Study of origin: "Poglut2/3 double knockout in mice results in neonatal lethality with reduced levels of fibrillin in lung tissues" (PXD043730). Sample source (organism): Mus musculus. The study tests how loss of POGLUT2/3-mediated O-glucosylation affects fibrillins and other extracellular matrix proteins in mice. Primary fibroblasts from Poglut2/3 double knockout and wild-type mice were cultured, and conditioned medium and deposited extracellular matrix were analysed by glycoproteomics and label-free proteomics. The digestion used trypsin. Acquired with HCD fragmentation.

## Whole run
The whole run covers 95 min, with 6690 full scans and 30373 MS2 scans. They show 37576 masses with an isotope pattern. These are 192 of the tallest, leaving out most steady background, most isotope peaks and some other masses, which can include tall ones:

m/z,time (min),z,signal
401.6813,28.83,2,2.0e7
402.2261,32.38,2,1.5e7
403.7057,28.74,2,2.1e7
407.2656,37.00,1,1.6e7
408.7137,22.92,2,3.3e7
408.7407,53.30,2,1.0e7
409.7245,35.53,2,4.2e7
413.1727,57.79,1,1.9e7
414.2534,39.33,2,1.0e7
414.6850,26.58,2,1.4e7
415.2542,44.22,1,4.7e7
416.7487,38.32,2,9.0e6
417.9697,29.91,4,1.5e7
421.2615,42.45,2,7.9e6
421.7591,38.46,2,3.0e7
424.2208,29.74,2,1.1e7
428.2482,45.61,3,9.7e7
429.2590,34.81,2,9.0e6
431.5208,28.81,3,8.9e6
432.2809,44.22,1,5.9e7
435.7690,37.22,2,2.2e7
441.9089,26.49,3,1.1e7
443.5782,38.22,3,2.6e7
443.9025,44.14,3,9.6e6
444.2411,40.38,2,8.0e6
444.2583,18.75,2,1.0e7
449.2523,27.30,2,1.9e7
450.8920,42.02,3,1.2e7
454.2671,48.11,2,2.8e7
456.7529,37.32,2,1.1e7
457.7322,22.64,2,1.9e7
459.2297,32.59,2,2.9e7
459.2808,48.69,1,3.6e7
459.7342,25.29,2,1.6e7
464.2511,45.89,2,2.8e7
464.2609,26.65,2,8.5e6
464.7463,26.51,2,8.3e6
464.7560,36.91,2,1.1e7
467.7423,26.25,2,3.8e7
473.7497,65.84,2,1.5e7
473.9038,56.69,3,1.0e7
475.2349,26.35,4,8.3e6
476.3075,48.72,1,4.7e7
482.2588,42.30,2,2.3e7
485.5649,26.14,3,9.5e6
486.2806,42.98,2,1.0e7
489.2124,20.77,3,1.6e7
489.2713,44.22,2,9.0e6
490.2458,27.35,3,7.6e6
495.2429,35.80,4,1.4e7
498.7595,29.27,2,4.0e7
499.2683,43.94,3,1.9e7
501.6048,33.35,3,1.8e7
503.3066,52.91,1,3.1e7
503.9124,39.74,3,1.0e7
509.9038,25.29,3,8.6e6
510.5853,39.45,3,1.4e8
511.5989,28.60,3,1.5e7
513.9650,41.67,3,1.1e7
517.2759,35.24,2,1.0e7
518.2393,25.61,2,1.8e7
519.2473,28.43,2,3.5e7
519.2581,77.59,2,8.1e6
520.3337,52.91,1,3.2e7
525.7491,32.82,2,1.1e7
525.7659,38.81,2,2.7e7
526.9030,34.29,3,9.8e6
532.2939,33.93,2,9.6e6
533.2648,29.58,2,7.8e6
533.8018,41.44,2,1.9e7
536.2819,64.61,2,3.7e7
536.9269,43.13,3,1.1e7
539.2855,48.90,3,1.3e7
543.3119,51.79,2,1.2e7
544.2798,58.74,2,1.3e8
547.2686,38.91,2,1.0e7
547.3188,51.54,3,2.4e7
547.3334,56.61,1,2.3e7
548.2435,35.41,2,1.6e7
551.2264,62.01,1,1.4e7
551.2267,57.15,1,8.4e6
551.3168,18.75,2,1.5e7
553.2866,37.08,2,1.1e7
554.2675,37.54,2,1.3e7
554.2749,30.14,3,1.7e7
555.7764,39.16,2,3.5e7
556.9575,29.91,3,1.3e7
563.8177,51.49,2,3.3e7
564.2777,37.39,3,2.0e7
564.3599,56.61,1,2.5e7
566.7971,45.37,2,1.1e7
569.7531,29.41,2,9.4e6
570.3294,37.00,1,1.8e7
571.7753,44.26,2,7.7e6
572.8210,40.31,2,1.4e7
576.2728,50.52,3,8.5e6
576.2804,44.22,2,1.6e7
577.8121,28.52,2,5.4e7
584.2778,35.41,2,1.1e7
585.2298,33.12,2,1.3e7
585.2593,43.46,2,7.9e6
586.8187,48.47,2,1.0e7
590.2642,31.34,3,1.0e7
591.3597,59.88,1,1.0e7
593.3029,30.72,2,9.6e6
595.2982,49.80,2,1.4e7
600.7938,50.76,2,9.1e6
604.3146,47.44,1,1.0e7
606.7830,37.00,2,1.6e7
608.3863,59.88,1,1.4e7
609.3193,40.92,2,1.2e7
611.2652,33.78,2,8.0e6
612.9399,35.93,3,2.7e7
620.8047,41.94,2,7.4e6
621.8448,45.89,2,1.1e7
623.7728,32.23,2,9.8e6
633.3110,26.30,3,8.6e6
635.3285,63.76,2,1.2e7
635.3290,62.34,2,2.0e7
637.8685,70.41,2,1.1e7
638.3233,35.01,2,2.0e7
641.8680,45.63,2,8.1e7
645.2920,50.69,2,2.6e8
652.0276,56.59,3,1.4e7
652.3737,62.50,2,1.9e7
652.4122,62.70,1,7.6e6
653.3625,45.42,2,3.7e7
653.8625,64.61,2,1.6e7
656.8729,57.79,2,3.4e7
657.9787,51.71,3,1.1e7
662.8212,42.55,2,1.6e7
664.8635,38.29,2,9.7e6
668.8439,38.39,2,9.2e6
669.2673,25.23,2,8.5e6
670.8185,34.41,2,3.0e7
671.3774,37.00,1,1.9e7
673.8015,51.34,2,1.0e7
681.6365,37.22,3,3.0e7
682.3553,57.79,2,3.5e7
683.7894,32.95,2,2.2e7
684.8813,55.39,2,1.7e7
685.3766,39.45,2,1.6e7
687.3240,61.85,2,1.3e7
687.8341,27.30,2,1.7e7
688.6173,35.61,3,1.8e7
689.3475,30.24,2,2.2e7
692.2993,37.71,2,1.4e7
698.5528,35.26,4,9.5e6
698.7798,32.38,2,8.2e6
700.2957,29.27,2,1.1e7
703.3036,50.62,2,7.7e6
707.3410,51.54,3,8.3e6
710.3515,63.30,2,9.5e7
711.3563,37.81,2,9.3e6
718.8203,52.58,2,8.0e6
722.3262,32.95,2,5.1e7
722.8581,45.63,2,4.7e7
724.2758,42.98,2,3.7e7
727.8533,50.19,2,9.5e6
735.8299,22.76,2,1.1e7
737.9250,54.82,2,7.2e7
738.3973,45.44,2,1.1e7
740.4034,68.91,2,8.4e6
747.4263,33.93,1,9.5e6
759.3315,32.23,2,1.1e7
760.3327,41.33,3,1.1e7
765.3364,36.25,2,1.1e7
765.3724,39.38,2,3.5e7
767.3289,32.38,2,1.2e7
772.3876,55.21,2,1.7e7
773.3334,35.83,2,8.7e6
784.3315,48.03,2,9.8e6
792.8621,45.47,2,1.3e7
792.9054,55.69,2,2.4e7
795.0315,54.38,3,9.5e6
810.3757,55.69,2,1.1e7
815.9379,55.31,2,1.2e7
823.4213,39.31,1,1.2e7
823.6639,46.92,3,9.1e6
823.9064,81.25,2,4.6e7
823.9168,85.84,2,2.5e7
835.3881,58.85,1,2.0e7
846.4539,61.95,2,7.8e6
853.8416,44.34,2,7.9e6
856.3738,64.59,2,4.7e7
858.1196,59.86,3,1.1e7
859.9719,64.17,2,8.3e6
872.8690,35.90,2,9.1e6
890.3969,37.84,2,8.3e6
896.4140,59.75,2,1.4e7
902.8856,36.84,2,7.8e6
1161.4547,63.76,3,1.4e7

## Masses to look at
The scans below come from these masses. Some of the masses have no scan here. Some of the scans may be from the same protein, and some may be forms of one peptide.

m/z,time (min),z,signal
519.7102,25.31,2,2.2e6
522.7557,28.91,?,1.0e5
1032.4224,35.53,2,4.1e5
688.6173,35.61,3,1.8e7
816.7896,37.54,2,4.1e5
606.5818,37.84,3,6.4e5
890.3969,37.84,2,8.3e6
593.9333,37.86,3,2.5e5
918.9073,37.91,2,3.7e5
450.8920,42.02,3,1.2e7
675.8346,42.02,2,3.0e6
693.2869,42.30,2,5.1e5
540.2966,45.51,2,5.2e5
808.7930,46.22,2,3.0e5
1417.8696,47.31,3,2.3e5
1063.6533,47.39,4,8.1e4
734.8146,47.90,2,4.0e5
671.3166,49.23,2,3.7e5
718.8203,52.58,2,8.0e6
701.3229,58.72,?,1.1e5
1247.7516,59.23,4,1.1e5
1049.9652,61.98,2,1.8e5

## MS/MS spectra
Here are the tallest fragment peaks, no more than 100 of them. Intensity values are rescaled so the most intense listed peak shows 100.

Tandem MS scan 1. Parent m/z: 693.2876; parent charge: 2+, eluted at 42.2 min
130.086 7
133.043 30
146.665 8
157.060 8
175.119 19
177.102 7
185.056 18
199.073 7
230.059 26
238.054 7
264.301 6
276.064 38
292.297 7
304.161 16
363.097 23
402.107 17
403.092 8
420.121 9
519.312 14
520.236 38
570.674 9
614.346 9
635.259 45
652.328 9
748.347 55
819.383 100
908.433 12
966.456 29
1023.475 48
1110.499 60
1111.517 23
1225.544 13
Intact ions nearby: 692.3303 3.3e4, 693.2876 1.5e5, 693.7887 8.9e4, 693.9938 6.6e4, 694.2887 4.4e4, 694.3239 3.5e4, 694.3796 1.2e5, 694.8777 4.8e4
Annotated peaks:
y1 +R: 175.119
y2 +E: 304.161
y4 +SE: 520.236
y5 +D: 635.259
y6 +L: 748.347
y7 +A: 819.383
y8 +F: 966.456
y9 +G: 1023.475
y10 +S: 1110.499
y11 +D: 1225.544
b2 +C[Carbamidomethyl]D: 276.064
b3 +S: 363.097
b4 +G: 420.121
b4-H2O: 402.107
a1: 133.043
Ranked matches:
  C[Carbamidomethyl]DSGFALDSEER - 0.99

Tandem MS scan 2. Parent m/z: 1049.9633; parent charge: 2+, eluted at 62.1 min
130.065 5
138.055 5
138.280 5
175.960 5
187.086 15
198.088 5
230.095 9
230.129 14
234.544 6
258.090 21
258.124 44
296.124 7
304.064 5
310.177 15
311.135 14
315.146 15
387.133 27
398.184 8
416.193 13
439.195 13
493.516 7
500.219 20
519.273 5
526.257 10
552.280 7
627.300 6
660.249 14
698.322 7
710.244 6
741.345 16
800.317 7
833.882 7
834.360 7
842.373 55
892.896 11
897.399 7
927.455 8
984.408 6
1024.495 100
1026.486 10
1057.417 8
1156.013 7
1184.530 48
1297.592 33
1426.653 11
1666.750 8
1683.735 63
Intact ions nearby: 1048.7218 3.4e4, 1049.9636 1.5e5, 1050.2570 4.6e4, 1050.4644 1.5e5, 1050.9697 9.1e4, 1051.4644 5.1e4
Annotated peaks:
y2 +YK: 310.177
y4 +SE: 526.257
y5 +T: 627.300
y6 +N: 741.345
y8 +SV: 927.455
y9 +P: 1024.495
y10 +C[Carbamidomethyl]: 1184.530
y12 +EL: 1426.653
y14 +PC[Carbamidomethyl]: 1683.735
y14++: 842.373
y15++ +T: 892.896
b2 +AW: 258.124
b3 +G: 315.146
b4 +T: 416.193
b4-H2O: 398.184
b8-H2O: 897.399
b9-H2O: 1057.417
a2: 230.129
PC[Carbamidomethyl]-CO internal: 230.095
PC[Carbamidomethyl] internal: 258.090
PC[Carbamidomethyl]E internal: 387.133
PC[Carbamidomethyl]EL internal: 500.219
PC[Carbamidomethyl]ELC[Carbamidomethyl] internal: 660.249
Ranked matches:
  AWGTPC[Carbamidomethyl]ELC[Carbamidomethyl]PSVNTSEYK - 0.99

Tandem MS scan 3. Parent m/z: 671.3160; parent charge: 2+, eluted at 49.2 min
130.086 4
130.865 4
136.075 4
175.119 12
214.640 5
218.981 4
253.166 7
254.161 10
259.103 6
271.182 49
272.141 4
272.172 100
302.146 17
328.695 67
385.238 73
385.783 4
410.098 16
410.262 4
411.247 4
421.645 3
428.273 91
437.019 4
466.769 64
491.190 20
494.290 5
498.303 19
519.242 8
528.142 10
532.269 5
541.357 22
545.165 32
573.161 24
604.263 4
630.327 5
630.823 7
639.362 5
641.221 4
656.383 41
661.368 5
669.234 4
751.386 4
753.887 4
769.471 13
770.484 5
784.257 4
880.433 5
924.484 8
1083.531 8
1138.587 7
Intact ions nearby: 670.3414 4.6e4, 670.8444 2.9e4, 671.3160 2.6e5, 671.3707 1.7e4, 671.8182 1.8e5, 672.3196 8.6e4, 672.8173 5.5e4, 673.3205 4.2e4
Annotated peaks:
y1 +R: 175.119
y2 +P: 272.172
y3 +R: 428.273
y4 +I: 541.357
y5 +D: 656.383
y5++: 328.695
y6 +L: 769.471
y6++: 385.238
y7++ +Y: 466.769
y8 +C[Trioxidation]: 1083.531
b3 +SGN: 259.103
b4 +C[Trioxidation]: 410.098
b5 +Y: 573.161
y2-H2O: 254.161
y3-H2O: 410.262
y3-NH3: 411.247
y5-NH3: 639.362
a5: 545.165
LDIR internal: 498.303
imm Y: 136.075
Ranked matches:
  SGNC[Trioxidation]YLDIRPR - 0.90

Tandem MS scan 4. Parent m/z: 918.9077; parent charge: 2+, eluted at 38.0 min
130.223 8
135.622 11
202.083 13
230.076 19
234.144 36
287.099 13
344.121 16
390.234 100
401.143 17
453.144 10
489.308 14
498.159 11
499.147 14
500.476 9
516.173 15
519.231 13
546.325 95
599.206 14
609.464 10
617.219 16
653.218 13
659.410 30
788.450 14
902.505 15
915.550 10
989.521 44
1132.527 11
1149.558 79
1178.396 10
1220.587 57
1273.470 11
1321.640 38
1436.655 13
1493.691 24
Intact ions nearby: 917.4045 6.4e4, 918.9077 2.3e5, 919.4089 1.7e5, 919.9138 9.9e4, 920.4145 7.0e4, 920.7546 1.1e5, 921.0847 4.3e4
Annotated peaks:
y2 +SK: 234.144
y4 +GV: 390.234
y5 +V: 489.308
y6 +G: 546.325
y7 +I: 659.410
y8 +E: 788.450
y9 +N: 902.505
y10 +S: 989.521
y11 +C[Carbamidomethyl]: 1149.558
y12 +A: 1220.587
y13 +T: 1321.640
y14 +D: 1436.655
y15 +G: 1493.691
b2 +[Carbamidomethyl]-GD: 230.076
b3 +N: 344.121
b4 +G: 401.143
b5 +D: 516.173
b6 +T: 617.219
b11: 1178.396
y11-NH3: 1132.527
b5-H2O: 498.159
b5-NH3: 499.147
b6-H2O: 599.206
b12-H2O: 1273.470
a2: 202.083
DNG internal: 287.099
Ranked matches:
  [Carbamidomethyl]-GDNGDTAC[Carbamidomethyl]SNEIGVGVSK - 0.65
  GD[Carbamidomethyl]NGDTAC[Carbamidomethyl]SNEIGVGVSK - 0.10
The fragments leave the site open.

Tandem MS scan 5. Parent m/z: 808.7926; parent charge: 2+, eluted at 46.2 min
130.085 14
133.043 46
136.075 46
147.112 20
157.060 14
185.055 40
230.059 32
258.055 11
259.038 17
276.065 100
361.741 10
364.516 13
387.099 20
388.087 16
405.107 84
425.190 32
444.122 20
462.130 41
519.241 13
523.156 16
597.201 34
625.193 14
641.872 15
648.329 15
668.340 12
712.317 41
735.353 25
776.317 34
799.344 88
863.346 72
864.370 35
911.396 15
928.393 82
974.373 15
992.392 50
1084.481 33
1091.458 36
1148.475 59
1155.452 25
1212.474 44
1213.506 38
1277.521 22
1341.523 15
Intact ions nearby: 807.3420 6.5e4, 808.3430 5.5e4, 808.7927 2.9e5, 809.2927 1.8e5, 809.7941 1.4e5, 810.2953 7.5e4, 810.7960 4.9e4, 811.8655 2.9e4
Annotated peaks:
y1 +K: 147.112
y3 +MM[Oxidation]: 425.190
y6 +GFM[Oxidation]: 776.317
y7 +S: 863.346
y8 +E: 992.392
y9 +Y: 1155.452
y10 +G: 1212.474
y11 +E: 1341.523
b2 +C[Carbamidomethyl]D: 276.065
b3 +E: 405.107
b4 +G: 462.130
b5 +Y: 625.193
y1-NH3: 130.085
y6-CH4SO: 712.317
y7-CH4SO: 799.344
y8-CH4SO: 928.393
y8-H2O: 974.373
y9-CH4SO: 1091.458
y10-CH4SO: 1148.475
y11-CH4SO: 1277.521
b2-H2O: 258.055
b3-H2O: 387.099
b4-H2O: 444.122
a1: 133.043
a5: 597.201
imm Y: 136.075
Ranked matches:
  C[Carbamidomethyl]DEGYESGFM[Oxidation]MM[Oxidation]K - 0.50
  C[Carbamidomethyl]DEGYESGFM[Oxidation]M[Oxidation]MK - 0.45
The fragments leave the site open.

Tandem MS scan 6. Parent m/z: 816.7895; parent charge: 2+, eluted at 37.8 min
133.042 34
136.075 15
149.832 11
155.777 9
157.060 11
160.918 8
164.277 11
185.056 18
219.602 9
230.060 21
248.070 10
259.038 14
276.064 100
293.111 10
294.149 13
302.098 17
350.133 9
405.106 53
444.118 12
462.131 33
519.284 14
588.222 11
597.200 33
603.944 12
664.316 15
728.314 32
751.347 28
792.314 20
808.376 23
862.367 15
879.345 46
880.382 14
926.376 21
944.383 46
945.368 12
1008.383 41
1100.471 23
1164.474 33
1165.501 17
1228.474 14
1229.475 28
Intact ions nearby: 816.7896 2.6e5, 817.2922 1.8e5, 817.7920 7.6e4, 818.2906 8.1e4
Annotated peaks:
y2 +M[Oxidation]K: 294.149
y4 +MM[Dioxidation]: 588.222
y6 +GF: 792.314
y7 +S: 879.345
y8 +E: 1008.383
y10 +GY: 1228.474
b2 +C[Carbamidomethyl]D: 276.064
b3 +E: 405.106
b4 +G: 462.131
y6-CH4SO: 728.314
y8-CH4SO: 944.383
y10-CH4SO: 1164.474
b4-H2O: 444.118
a1: 133.042
a2: 248.070
DEG internal: 302.098
imm Y: 136.075
Ranked matches:
  C[Carbamidomethyl]DEGYESGFMM[Dioxidation]M[Oxidation]K - 0.50
  C[Carbamidomethyl]DEGYESGFM[Dioxidation]MM[Oxidation]K - 0.35
The fragments leave the site open.

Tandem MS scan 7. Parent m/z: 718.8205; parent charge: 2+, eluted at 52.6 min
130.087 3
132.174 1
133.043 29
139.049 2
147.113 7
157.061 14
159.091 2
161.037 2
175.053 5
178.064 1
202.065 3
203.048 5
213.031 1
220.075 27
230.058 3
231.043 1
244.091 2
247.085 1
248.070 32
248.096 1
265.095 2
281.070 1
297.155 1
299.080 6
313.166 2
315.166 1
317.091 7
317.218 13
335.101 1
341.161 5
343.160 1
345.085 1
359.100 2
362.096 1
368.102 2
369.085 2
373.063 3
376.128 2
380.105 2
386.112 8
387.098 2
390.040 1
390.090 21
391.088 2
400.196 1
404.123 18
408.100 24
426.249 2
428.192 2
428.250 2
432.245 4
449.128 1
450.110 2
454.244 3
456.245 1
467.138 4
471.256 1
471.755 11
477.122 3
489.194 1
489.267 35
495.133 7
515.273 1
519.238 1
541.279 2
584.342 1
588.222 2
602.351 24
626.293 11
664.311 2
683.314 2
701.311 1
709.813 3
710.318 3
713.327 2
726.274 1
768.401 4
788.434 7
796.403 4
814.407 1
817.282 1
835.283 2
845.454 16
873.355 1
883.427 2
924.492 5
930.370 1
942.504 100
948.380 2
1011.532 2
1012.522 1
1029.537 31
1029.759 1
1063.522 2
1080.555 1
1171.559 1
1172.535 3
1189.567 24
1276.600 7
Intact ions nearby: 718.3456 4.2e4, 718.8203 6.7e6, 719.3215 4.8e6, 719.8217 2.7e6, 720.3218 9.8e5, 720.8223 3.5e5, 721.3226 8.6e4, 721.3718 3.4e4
Annotated peaks:
y1 +K: 147.113
y3 +GI: 317.218
y4 +D: 432.245
y5 +G: 489.267
y6 +I: 602.351
y7 +W: 788.434
y8 +G: 845.454
y9 +P: 942.504
y9++: 471.755
y10 +S: 1029.537
y10++: 515.273
y11 +C[Carbamidomethyl]: 1189.567
y12 +S: 1276.600
b2 +C[Carbamidomethyl]S: 248.070
b3 +C[Carbamidomethyl]: 408.100
b4 +S: 495.133
b7 +PGW: 835.283
y1-NH3: 130.087
y5-H2O: 471.256
y6-H2O: 584.342
y9-H2O: 924.492
y10-H2O: 1011.532
y11-H2O: 1171.559
y11-NH3: 1172.535
b2-H2O: 230.058
b3-H2O: 390.090
b4-H2O: 477.122
b7-H2O: 817.282
a1: 133.043
a2: 220.075
a3: 380.105
a4: 467.138
prec-H2O++: 709.813
SC[Carbamidomethyl]S-H2O internal: 317.091
SC[Carbamidomethyl]S internal: 335.101
PGW internal: 341.161
IGDG internal: 343.160
SPGW internal: 428.192
PGWI internal: 454.244
PGWIGD internal: 626.293
imm W: 159.091
prec-H2O++ isotope: 710.318
Ranked matches:
  C[Carbamidomethyl]SC[Carbamidomethyl]SPGWIGDGIK - 0.99

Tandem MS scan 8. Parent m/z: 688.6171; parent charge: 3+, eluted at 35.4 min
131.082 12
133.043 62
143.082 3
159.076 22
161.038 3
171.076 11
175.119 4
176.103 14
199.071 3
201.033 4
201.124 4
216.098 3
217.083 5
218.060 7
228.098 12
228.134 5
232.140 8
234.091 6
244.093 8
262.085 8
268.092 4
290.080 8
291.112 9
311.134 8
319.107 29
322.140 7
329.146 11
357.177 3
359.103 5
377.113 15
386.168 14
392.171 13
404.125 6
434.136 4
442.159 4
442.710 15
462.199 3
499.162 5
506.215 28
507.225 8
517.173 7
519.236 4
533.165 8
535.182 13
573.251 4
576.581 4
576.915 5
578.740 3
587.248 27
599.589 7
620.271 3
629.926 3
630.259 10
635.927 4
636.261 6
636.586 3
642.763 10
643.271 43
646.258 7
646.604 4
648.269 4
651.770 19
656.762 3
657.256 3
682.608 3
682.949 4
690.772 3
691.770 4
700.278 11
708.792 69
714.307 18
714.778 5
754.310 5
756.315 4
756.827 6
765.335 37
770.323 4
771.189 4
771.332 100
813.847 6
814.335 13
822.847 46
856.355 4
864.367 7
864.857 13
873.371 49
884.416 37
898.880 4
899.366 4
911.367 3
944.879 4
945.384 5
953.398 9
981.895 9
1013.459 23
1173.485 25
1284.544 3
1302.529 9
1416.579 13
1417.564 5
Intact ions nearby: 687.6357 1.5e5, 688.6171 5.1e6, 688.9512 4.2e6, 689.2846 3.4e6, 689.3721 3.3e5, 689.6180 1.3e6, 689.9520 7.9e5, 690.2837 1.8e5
Annotated peaks:
y1 +R: 175.119
y2 +G: 232.140
y3 +C[Carbamidomethyl]: 392.171
y4 +N: 506.215
y5 +H: 643.271
y5++: 322.140
y6 +A: 714.307
y7 +G: 771.332
y7++: 386.168
y8 +I: 884.416
y8++: 442.710
y9 +E: 1013.459
y10 +C[Carbamidomethyl]: 1173.485
y10++: 587.248
y11 +E: 1302.529
y11++: 651.770
y12 +N: 1416.579
y12++: 708.792
y13++ +I: 765.335
y14++ +D: 822.847
y15++ +T: 873.371
y16+++ +C[Carbamidomethyl]: 635.927
y17++ +G: 981.895
b2 +TG: 159.076
b3 +C[Carbamidomethyl]: 319.107
b5 +TD: 535.182
b6 +I: 648.269
y7-NH3: 754.310
y10-NH3++: 578.740
y11-H2O++: 642.763
y12-NH3++: 700.278
y13-NH3++: 756.827
y14-H2O++: 813.847
y14-NH3++: 814.335
y15-H2O++: 864.367
y15-NH3++: 864.857
y16-NH3++: 944.879
b5-H2O: 517.173
b6-H2O: 630.259
a2: 131.082
a3: 291.112
a6: 620.271
prec-H2O+++: 682.608
TD-H2O internal: 199.071
NE-CO internal: 216.098
TD internal: 217.083
GC[Carbamidomethyl] internal: 218.060
IN internal: 228.134
C[Carbamidomethyl]T-CO internal: 234.091
NE internal: 244.093
C[Carbamidomethyl]T internal: 262.085
EC[Carbamidomethyl] internal: 290.080
INE internal: 357.177
C[Carbamidomethyl]TD-H2O internal: 359.103
C[Carbamidomethyl]TD internal: 377.113
NEC[Carbamidomethyl] internal: 404.125
GC[Carbamidomethyl]TD internal: 434.136
NEC[Carbamidomethyl]E internal: 533.165
imm C(cam): 133.043
y16+++ isotope: 636.261
prec-H2O+++ isotope: 682.949
y16-NH3++ isotope: 945.384
Ranked matches:
  TGC[Carbamidomethyl]TDINEC[Carbamidomethyl]EIGAHNC[Carbamidomethyl]GR - 0.99

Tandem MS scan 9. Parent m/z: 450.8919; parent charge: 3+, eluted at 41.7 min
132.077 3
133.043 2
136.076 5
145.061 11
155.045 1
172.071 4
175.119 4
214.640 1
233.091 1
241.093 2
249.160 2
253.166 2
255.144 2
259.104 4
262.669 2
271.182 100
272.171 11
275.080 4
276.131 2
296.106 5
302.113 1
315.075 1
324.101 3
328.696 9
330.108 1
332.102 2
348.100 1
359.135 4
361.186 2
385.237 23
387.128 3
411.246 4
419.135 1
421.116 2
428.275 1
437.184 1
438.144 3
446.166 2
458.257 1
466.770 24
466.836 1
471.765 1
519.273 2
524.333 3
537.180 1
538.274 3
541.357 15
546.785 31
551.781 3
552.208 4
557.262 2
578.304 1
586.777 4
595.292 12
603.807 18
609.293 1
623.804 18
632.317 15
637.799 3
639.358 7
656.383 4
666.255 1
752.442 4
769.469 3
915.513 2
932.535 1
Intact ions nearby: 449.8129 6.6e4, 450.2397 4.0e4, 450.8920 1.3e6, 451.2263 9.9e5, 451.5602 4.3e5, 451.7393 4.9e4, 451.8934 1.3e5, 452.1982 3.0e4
Relative to scan 3, the neutral mass is about 9.04 Da heavier. The peaks in common include scan 3's y2, y3, y4, y5, y5++, y6, y6++ and y7++. Shifted by that mass: scan 3's b4 to 419.135.
Annotated peaks:
y1 +R: 175.119
y2 +P: 272.171
y3 +R: 428.275
y3++: 214.640
y4 +I: 541.357
y4++: 271.182
y5 +D: 656.383
y5++: 328.696
y6 +L: 769.469
y6++: 385.237
y7 +Y: 932.535
y7++: 466.770
y8++ +C[Carbamidomethyl]: 546.785
y9++ +N: 603.807
y10++ +G: 632.317
b2 +SG: 145.061
b3 +N: 259.104
b4 +C[Carbamidomethyl]: 419.135
y2-NH3: 255.144
y3-NH3: 411.246
y4-NH3: 524.333
y4-NH3++: 262.669
y5-NH3: 639.358
y6-NH3: 752.442
y7-NH3: 915.513
y7-NH3++: 458.257
y8-NH3++: 538.274
y9-NH3++: 595.292
y10-NH3++: 623.804
b3-H2O: 241.093
GN internal: 172.071
NC[Carbamidomethyl] internal: 275.080
C[Carbamidomethyl]Y-CO internal: 296.106
C[Carbamidomethyl]Y internal: 324.101
GNC[Carbamidomethyl] internal: 332.102
C[Carbamidomethyl]YL internal: 437.184
NC[Carbamidomethyl]Y internal: 438.144
imm C(cam): 133.043
imm Y: 136.076
Ranked matches:
  SGNC[Carbamidomethyl]YLDIRPR - 0.99

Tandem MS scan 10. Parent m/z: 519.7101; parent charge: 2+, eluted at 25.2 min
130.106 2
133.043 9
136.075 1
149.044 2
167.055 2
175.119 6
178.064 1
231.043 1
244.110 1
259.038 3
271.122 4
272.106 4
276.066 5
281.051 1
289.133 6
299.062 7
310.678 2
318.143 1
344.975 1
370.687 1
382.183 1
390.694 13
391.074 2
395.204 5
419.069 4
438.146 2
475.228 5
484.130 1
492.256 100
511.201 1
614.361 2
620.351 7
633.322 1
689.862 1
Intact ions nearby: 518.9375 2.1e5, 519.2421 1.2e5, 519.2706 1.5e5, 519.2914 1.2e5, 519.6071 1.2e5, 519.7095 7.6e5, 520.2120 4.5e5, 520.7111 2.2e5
Annotated peaks:
y1 +R: 175.119
y3 +GY: 395.204
y4 +P: 492.256
y5 +K: 620.351
y5++: 310.678
y6++ +C[Carbamidomethyl]: 390.694
b2 +C[Pyro-carbamidomethyl]D: 259.038
b3 +C[Carbamidomethyl]: 419.069
y4-NH3: 475.228
y6-NH3++: 382.183
a2: 231.043
a3: 391.074
prec-NH3++: 511.201
DC[Carbamidomethyl] internal: 276.066
C[Carbamidomethyl]K internal: 289.133
PGY internal: 318.143
imm C(cam): 133.043
imm Y: 136.075
Ranked matches:
  C[Pyro-carbamidomethyl]DC[Carbamidomethyl]KPGYR - 0.75

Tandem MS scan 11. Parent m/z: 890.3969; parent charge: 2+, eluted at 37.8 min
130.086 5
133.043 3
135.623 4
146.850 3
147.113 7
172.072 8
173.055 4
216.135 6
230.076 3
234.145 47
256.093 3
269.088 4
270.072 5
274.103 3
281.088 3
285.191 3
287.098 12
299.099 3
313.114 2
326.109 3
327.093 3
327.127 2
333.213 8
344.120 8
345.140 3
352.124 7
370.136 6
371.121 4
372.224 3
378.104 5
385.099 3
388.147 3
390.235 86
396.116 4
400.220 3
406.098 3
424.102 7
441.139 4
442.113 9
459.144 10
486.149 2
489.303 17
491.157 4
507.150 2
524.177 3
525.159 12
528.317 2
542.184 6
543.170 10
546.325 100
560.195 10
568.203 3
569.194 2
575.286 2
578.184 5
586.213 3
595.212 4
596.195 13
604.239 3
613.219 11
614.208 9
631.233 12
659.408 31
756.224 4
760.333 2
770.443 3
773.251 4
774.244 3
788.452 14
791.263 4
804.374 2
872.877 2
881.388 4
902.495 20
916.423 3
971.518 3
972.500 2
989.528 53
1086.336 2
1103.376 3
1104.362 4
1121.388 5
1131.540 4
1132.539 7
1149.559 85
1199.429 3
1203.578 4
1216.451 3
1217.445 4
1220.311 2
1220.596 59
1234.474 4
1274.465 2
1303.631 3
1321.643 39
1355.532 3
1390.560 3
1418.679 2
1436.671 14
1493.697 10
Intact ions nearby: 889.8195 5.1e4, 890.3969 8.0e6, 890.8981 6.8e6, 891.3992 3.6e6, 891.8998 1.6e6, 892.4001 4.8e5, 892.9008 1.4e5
Annotated peaks:
y1 +K: 147.113
y2 +S: 234.145
y3 +V: 333.213
y4 +G: 390.235
y5 +V: 489.303
y6 +G: 546.325
y7 +I: 659.408
y8 +E: 788.452
y9 +N: 902.495
y10 +S: 989.528
y11 +C[Carbamidomethyl]: 1149.559
y11++: 575.286
y12 +A: 1220.596
y13 +T: 1321.643
y14 +D: 1436.671
y15 +G: 1493.697
y16++ +N: 804.374
b2 +GD: 173.055
b3 +N: 287.098
b4 +G: 344.120
b5 +D: 459.144
b6 +T: 560.195
b7 +A: 631.233
b8 +C[Carbamidomethyl]: 791.263
b11 +SNE: 1121.388
b12 +I: 1234.474
b14 +GV: 1390.560
y1-NH3: 130.086
y2-H2O: 216.135
y4-H2O: 372.224
y6-H2O: 528.317
y8-H2O: 770.443
y10-H2O: 971.518
y10-NH3: 972.500
y11-H2O: 1131.540
y11-NH3: 1132.539
y12-NH3: 1203.578
y13-H2O: 1303.631
b3-H2O: 269.088
b3-NH3: 270.072
b4-H2O: 326.109
b4-NH3: 327.093
b5-H2O: 441.139
b6-H2O: 542.184
b6-NH3: 543.170
b7-H2O: 613.219
b7-NH3: 614.208
b8-H2O: 773.251
b8-NH3: 774.244
b11-H2O: 1103.376
b11-NH3: 1104.362
b12-H2O: 1216.451
b12-NH3: 1217.445
b13-NH3: 1274.465
prec-H2O++: 881.388
NG internal: 172.072
DN internal: 230.076
GDT-H2O internal: 256.093
GDT internal: 274.103
GDTA internal: 345.140
NGDT internal: 388.147
C[Carbamidomethyl]SNE internal: 491.157
imm C(cam): 133.043
Ranked matches:
  GDNGDTAC[Carbamidomethyl]SNEIGVGVSK - 0.99

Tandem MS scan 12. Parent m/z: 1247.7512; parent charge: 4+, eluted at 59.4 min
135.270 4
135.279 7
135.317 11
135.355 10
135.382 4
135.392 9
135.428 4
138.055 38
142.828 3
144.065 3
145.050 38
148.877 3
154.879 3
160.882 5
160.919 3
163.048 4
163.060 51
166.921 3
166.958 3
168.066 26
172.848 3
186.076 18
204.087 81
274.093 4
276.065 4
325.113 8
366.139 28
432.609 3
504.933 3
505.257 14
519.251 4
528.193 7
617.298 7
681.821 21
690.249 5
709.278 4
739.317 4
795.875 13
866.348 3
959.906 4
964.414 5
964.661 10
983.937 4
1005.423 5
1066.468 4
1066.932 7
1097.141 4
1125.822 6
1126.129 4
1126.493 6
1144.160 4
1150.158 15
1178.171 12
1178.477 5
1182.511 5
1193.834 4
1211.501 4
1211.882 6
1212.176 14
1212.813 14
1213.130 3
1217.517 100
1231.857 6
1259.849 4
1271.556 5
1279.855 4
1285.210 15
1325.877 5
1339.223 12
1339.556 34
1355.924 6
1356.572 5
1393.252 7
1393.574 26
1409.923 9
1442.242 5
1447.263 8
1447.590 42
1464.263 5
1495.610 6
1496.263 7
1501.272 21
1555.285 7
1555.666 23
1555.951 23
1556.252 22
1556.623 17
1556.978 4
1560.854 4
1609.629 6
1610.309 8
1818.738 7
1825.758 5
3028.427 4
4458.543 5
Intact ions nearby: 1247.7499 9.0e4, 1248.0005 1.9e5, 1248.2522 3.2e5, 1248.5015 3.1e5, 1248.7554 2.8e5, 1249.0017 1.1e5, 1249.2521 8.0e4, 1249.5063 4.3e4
Annotated peaks:
y4: 505.257
y10++: 617.298
y11++ +E: 681.821
y13++ +ID: 795.875
y16++ +C[Carbamidomethyl]TD: 983.937
b2 +C[Carbamidomethyl]D: 276.065
b8: 866.348
oxonium HexNAc fragment: 138.055
oxonium HexNAc fragment: 144.065
oxonium HexNAc-2H2O: 168.066
oxonium HexNAc-H2O: 186.076
oxonium HexNAc: 204.087
oxonium HexHexNAc: 366.139
oxonium Hex2HexNAc: 528.193
Y1+++: 1217.517
Y2+++: 1285.210
Y3+++: 1339.223
Y4+++: 1393.252
Y5+++: 1447.263
Y1++: 1825.758
Y3+++ isotope: 1339.556
Ranked matches:
  C[Carbamidomethyl]DSGFALDSEERN[Glycan:HexNAc2Hex7]C[Carbamidomethyl]TDIDEC[Carbamidomethyl]RISPDLC[Carbamidomethyl]GR - 0.90

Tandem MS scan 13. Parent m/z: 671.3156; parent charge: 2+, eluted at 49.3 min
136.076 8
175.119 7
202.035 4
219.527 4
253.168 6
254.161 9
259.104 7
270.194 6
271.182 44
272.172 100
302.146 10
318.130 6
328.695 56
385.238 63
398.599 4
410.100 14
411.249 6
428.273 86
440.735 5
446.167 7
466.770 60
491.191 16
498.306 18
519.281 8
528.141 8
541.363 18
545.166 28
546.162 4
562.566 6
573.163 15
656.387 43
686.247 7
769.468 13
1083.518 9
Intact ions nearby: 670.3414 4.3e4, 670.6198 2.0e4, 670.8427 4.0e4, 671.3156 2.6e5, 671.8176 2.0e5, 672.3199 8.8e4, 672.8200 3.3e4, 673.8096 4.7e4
The same precursor as scan 3 and at about the same time. Recurring here: that scan's y3, y4, y5, y5++, y6, y6++, y7++ and y8.
Annotated peaks:
y1 +R: 175.119
y2 +P: 272.172
y3 +R: 428.273
y4 +I: 541.363
y5 +D: 656.387
y5++: 328.695
y6 +L: 769.468
y6++: 385.238
y7++ +Y: 466.770
y8 +C[Trioxidation]: 1083.518
b3 +SGN: 259.104
b4 +C[Trioxidation]: 410.100
b5 +Y: 573.163
b6 +L: 686.247
y2-H2O: 254.161
y3-NH3: 411.249
a5: 545.166
IR internal: 270.194
LDIR internal: 498.306
imm Y: 136.076
Ranked matches:
  SGNC[Trioxidation]YLDIRPR - 0.90

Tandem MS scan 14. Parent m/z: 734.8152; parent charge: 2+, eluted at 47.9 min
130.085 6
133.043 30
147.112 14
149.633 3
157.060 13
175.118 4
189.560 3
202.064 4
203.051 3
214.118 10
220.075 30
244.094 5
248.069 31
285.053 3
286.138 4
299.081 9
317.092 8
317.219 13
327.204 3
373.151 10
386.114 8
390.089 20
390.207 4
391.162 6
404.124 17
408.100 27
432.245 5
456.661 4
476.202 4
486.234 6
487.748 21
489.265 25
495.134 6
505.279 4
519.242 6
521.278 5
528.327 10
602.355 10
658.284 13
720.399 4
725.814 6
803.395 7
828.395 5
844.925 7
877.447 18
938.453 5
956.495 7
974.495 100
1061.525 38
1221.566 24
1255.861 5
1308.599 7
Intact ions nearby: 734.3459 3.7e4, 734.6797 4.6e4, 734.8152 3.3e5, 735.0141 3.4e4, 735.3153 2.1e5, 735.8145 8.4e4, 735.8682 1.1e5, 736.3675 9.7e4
Against scan 7, this peptide measures about 31.99 Da heavier. The peaks in common include scan 7's b2, b3, b4, y1, y3, y4, y5 and y6. Shifted by that mass, divided by the ion's charge: scan 7's y8 to 877.447, y9 to 974.495, y9++ to 487.748, y10 to 1061.525, y11 to 1221.566.
Annotated peaks:
y1 +K: 147.112
y3 +GI: 317.219
y4 +D: 432.245
y5 +G: 489.265
y6 +I: 602.355
y8 +GW[Dioxidation]: 877.447
y9 +P: 974.495
y9++: 487.748
y10 +S: 1061.525
y11 +C[Carbamidomethyl]: 1221.566
y12 +S: 1308.599
b2 +C[Carbamidomethyl]S: 248.069
b3 +C[Carbamidomethyl]: 408.100
b4 +S: 495.134
y1-NH3: 130.085
y7-NH3: 803.395
y9-H2O: 956.495
b3-H2O: 390.089
a1: 133.043
a2: 220.075
prec-H2O++: 725.814
IGD internal: 286.138
PGW[Dioxidation] internal: 373.151
PGW[Dioxidation]I internal: 486.234
PGW[Dioxidation]IGD internal: 658.284
Ranked matches:
  C[Carbamidomethyl]SC[Carbamidomethyl]SPGW[Dioxidation]IGDGIK - 0.90

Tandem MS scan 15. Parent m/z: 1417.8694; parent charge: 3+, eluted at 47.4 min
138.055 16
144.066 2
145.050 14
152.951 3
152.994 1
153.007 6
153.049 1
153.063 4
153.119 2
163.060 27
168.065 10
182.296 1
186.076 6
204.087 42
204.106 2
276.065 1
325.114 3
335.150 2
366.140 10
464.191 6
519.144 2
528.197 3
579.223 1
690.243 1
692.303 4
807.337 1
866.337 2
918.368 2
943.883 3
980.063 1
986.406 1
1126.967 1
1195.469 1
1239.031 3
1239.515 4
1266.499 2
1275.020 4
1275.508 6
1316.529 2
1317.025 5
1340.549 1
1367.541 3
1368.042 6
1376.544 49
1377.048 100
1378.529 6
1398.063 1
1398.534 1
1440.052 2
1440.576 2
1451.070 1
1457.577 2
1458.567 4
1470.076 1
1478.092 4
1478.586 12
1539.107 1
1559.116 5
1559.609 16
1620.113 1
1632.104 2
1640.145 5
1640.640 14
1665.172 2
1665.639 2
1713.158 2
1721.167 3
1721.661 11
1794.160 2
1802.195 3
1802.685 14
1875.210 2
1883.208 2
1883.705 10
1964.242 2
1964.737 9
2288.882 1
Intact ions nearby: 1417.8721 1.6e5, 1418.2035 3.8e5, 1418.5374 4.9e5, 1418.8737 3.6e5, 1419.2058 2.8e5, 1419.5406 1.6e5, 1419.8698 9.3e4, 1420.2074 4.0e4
Annotated peaks:
y2 +C[Carbamidomethyl]R: 335.150
y3 +E: 464.191
y4 +D: 579.223
y5 +I: 692.303
y6 +D: 807.337
b2 +C[Carbamidomethyl]D: 276.065
b8: 866.337
b12: 1367.541
y13-H2O: 1665.639
oxonium HexNAc fragment: 138.055
oxonium HexNAc fragment: 144.066
oxonium HexNAc-2H2O: 168.065
oxonium HexNAc-H2O: 186.076
oxonium HexNAc: 204.087
oxonium HexHexNAc: 366.140
oxonium Hex2HexNAc: 528.197
Y0++: 1275.020
Y1++: 1376.544
Y2++: 1478.092
Y3++: 1559.116
Y4++: 1640.145
Y5++: 1721.167
Y1++ isotope: 1377.048
Y2++ isotope: 1478.586
Y3++ isotope: 1559.609
Y4++ isotope: 1640.640
Y5++ isotope: 1721.661
Ranked matches:
  C[Carbamidomethyl]DSGFALDSEERN[Glycan:HexNAc2Hex8]C[Carbamidomethyl]TDIDEC[Carbamidomethyl]R - 0.90

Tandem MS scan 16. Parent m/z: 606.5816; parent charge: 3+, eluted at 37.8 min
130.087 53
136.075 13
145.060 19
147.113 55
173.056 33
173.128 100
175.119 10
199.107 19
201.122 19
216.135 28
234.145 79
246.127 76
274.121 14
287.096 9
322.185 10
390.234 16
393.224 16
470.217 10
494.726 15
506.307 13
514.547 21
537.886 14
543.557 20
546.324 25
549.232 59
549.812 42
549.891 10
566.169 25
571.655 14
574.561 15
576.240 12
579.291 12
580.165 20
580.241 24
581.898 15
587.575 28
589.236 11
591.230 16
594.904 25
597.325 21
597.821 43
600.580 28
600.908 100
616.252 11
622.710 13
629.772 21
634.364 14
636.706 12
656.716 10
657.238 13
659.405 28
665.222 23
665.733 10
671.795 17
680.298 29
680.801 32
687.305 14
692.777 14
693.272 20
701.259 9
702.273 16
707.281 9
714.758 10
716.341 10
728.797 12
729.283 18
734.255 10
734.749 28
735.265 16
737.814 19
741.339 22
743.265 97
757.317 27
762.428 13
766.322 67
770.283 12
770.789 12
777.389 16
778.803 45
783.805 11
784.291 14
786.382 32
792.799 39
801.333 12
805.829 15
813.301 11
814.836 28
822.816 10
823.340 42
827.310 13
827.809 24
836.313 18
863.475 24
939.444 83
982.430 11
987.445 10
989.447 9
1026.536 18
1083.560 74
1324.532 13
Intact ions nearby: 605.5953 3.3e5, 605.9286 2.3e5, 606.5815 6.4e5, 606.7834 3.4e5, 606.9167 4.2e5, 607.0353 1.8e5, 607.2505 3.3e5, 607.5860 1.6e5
Relative to scan 11, the neutral mass is about 37.94 Da heavier. Shared peaks include scan 11's b2, b3, y1, y2, y4, y6 and y7. Moved by the same mass, divided by the ion's charge: scan 11's y16++ to 823.340.
Annotated peaks:
y1 +K: 147.113
y2 +S: 234.145
y4 +GV: 390.234
y6 +GV: 546.324
y7 +I: 659.405
y12++: 629.772
y13++ +T: 680.298
y14++ +D: 737.814
y15++ +G: 766.322
y16++ +N: 823.340
y16+++: 549.232
y17+++ +D: 587.575
b2 +GD: 173.056
b3 +N: 287.096
y1-NH3: 130.087
y2-H2O: 216.135
y15-H2O++: 757.317
y16-NH3++: 814.836
a2: 145.060
prec-H2O+++: 600.580
prec-NH3+++: 600.908
y13++ isotope: 680.801
Ranked matches:
  GDNGDTAC[Carbamidomethyl]SNEIGVGVSK with a calcium ion in place of two protons (+37.947 Da) (unlocalised) - 0.90

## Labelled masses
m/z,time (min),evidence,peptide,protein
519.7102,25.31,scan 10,C[Pyro-carbamidomethyl]DC[Carbamidomethyl]KPGYR (uncertain),"Fbn1, if the peptide is right"
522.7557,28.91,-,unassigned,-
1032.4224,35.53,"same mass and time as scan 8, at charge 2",TGC[Carbamidomethyl]TDINEC[Carbamidomethyl]EIGAHNC[Carbamidomethyl]GR,Fbn1
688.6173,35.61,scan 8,TGC[Carbamidomethyl]TDINEC[Carbamidomethyl]EIGAHNC[Carbamidomethyl]GR,Fbn1
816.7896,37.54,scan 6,C[Carbamidomethyl]DEGYESGFMM[Dioxidation]M[Oxidation]K (site uncertain),Fbn1
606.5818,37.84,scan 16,"GDNGDTAC[Carbamidomethyl]SNEIGVGVSK and a calcium ion in place of two protons (+37.947 Da), position not fixed by the fragments",Fbn1
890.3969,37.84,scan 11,GDNGDTAC[Carbamidomethyl]SNEIGVGVSK,Fbn1
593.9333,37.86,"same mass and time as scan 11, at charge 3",GDNGDTAC[Carbamidomethyl]SNEIGVGVSK,Fbn1
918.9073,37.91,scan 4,[Carbamidomethyl]-GDNGDTAC[Carbamidomethyl]SNEIGVGVSK (uncertain),"Fbn1, if the peptide is right"
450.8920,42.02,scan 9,SGNC[Carbamidomethyl]YLDIRPR,Fbn1
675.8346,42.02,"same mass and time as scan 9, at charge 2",SGNC[Carbamidomethyl]YLDIRPR,Fbn1
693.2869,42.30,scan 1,C[Carbamidomethyl]DSGFALDSEER,Fbn1
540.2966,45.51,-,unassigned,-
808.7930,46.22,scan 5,C[Carbamidomethyl]DEGYESGFM[Oxidation]MM[Oxidation]K (site uncertain),Fbn1
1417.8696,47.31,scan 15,C[Carbamidomethyl]DSGFALDSEERN[Glycan:HexNAc2Hex8]C[Carbamidomethyl]TDIDEC[Carbamidomethyl]R,Fbn1
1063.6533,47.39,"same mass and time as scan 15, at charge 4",C[Carbamidomethyl]DSGFALDSEERN[Glycan:HexNAc2Hex8]C[Carbamidomethyl]TDIDEC[Carbamidomethyl]R,Fbn1
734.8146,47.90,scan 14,C[Carbamidomethyl]SC[Carbamidomethyl]SPGW[Dioxidation]IGDGIK,Fbn1
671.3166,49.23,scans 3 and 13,SGNC[Trioxidation]YLDIRPR,Fbn1
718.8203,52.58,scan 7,C[Carbamidomethyl]SC[Carbamidomethyl]SPGWIGDGIK,Fbn1
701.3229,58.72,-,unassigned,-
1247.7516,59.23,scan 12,C[Carbamidomethyl]DSGFALDSEERN[Glycan:HexNAc2Hex7]C[Carbamidomethyl]TDIDEC[Carbamidomethyl]RISPDLC[Carbamidomethyl]GR,Fbn1
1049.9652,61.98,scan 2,AWGTPC[Carbamidomethyl]ELC[Carbamidomethyl]PSVNTSEYK,Fbn1

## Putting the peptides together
- Scans 1, 2, 3, 5, 6, 7, 8, 9, 11, 12, 13, 14, 15 and 16: 9 peptides of Fibrillin-1 (Fbn1, Q61554). These scans cover residues 1057-1085, 1099-1111, 1320-1337, 1350-1362, 1533-1561 and 1571-1588 of its 2873 residues. Scans 4 and 10 may belong here too.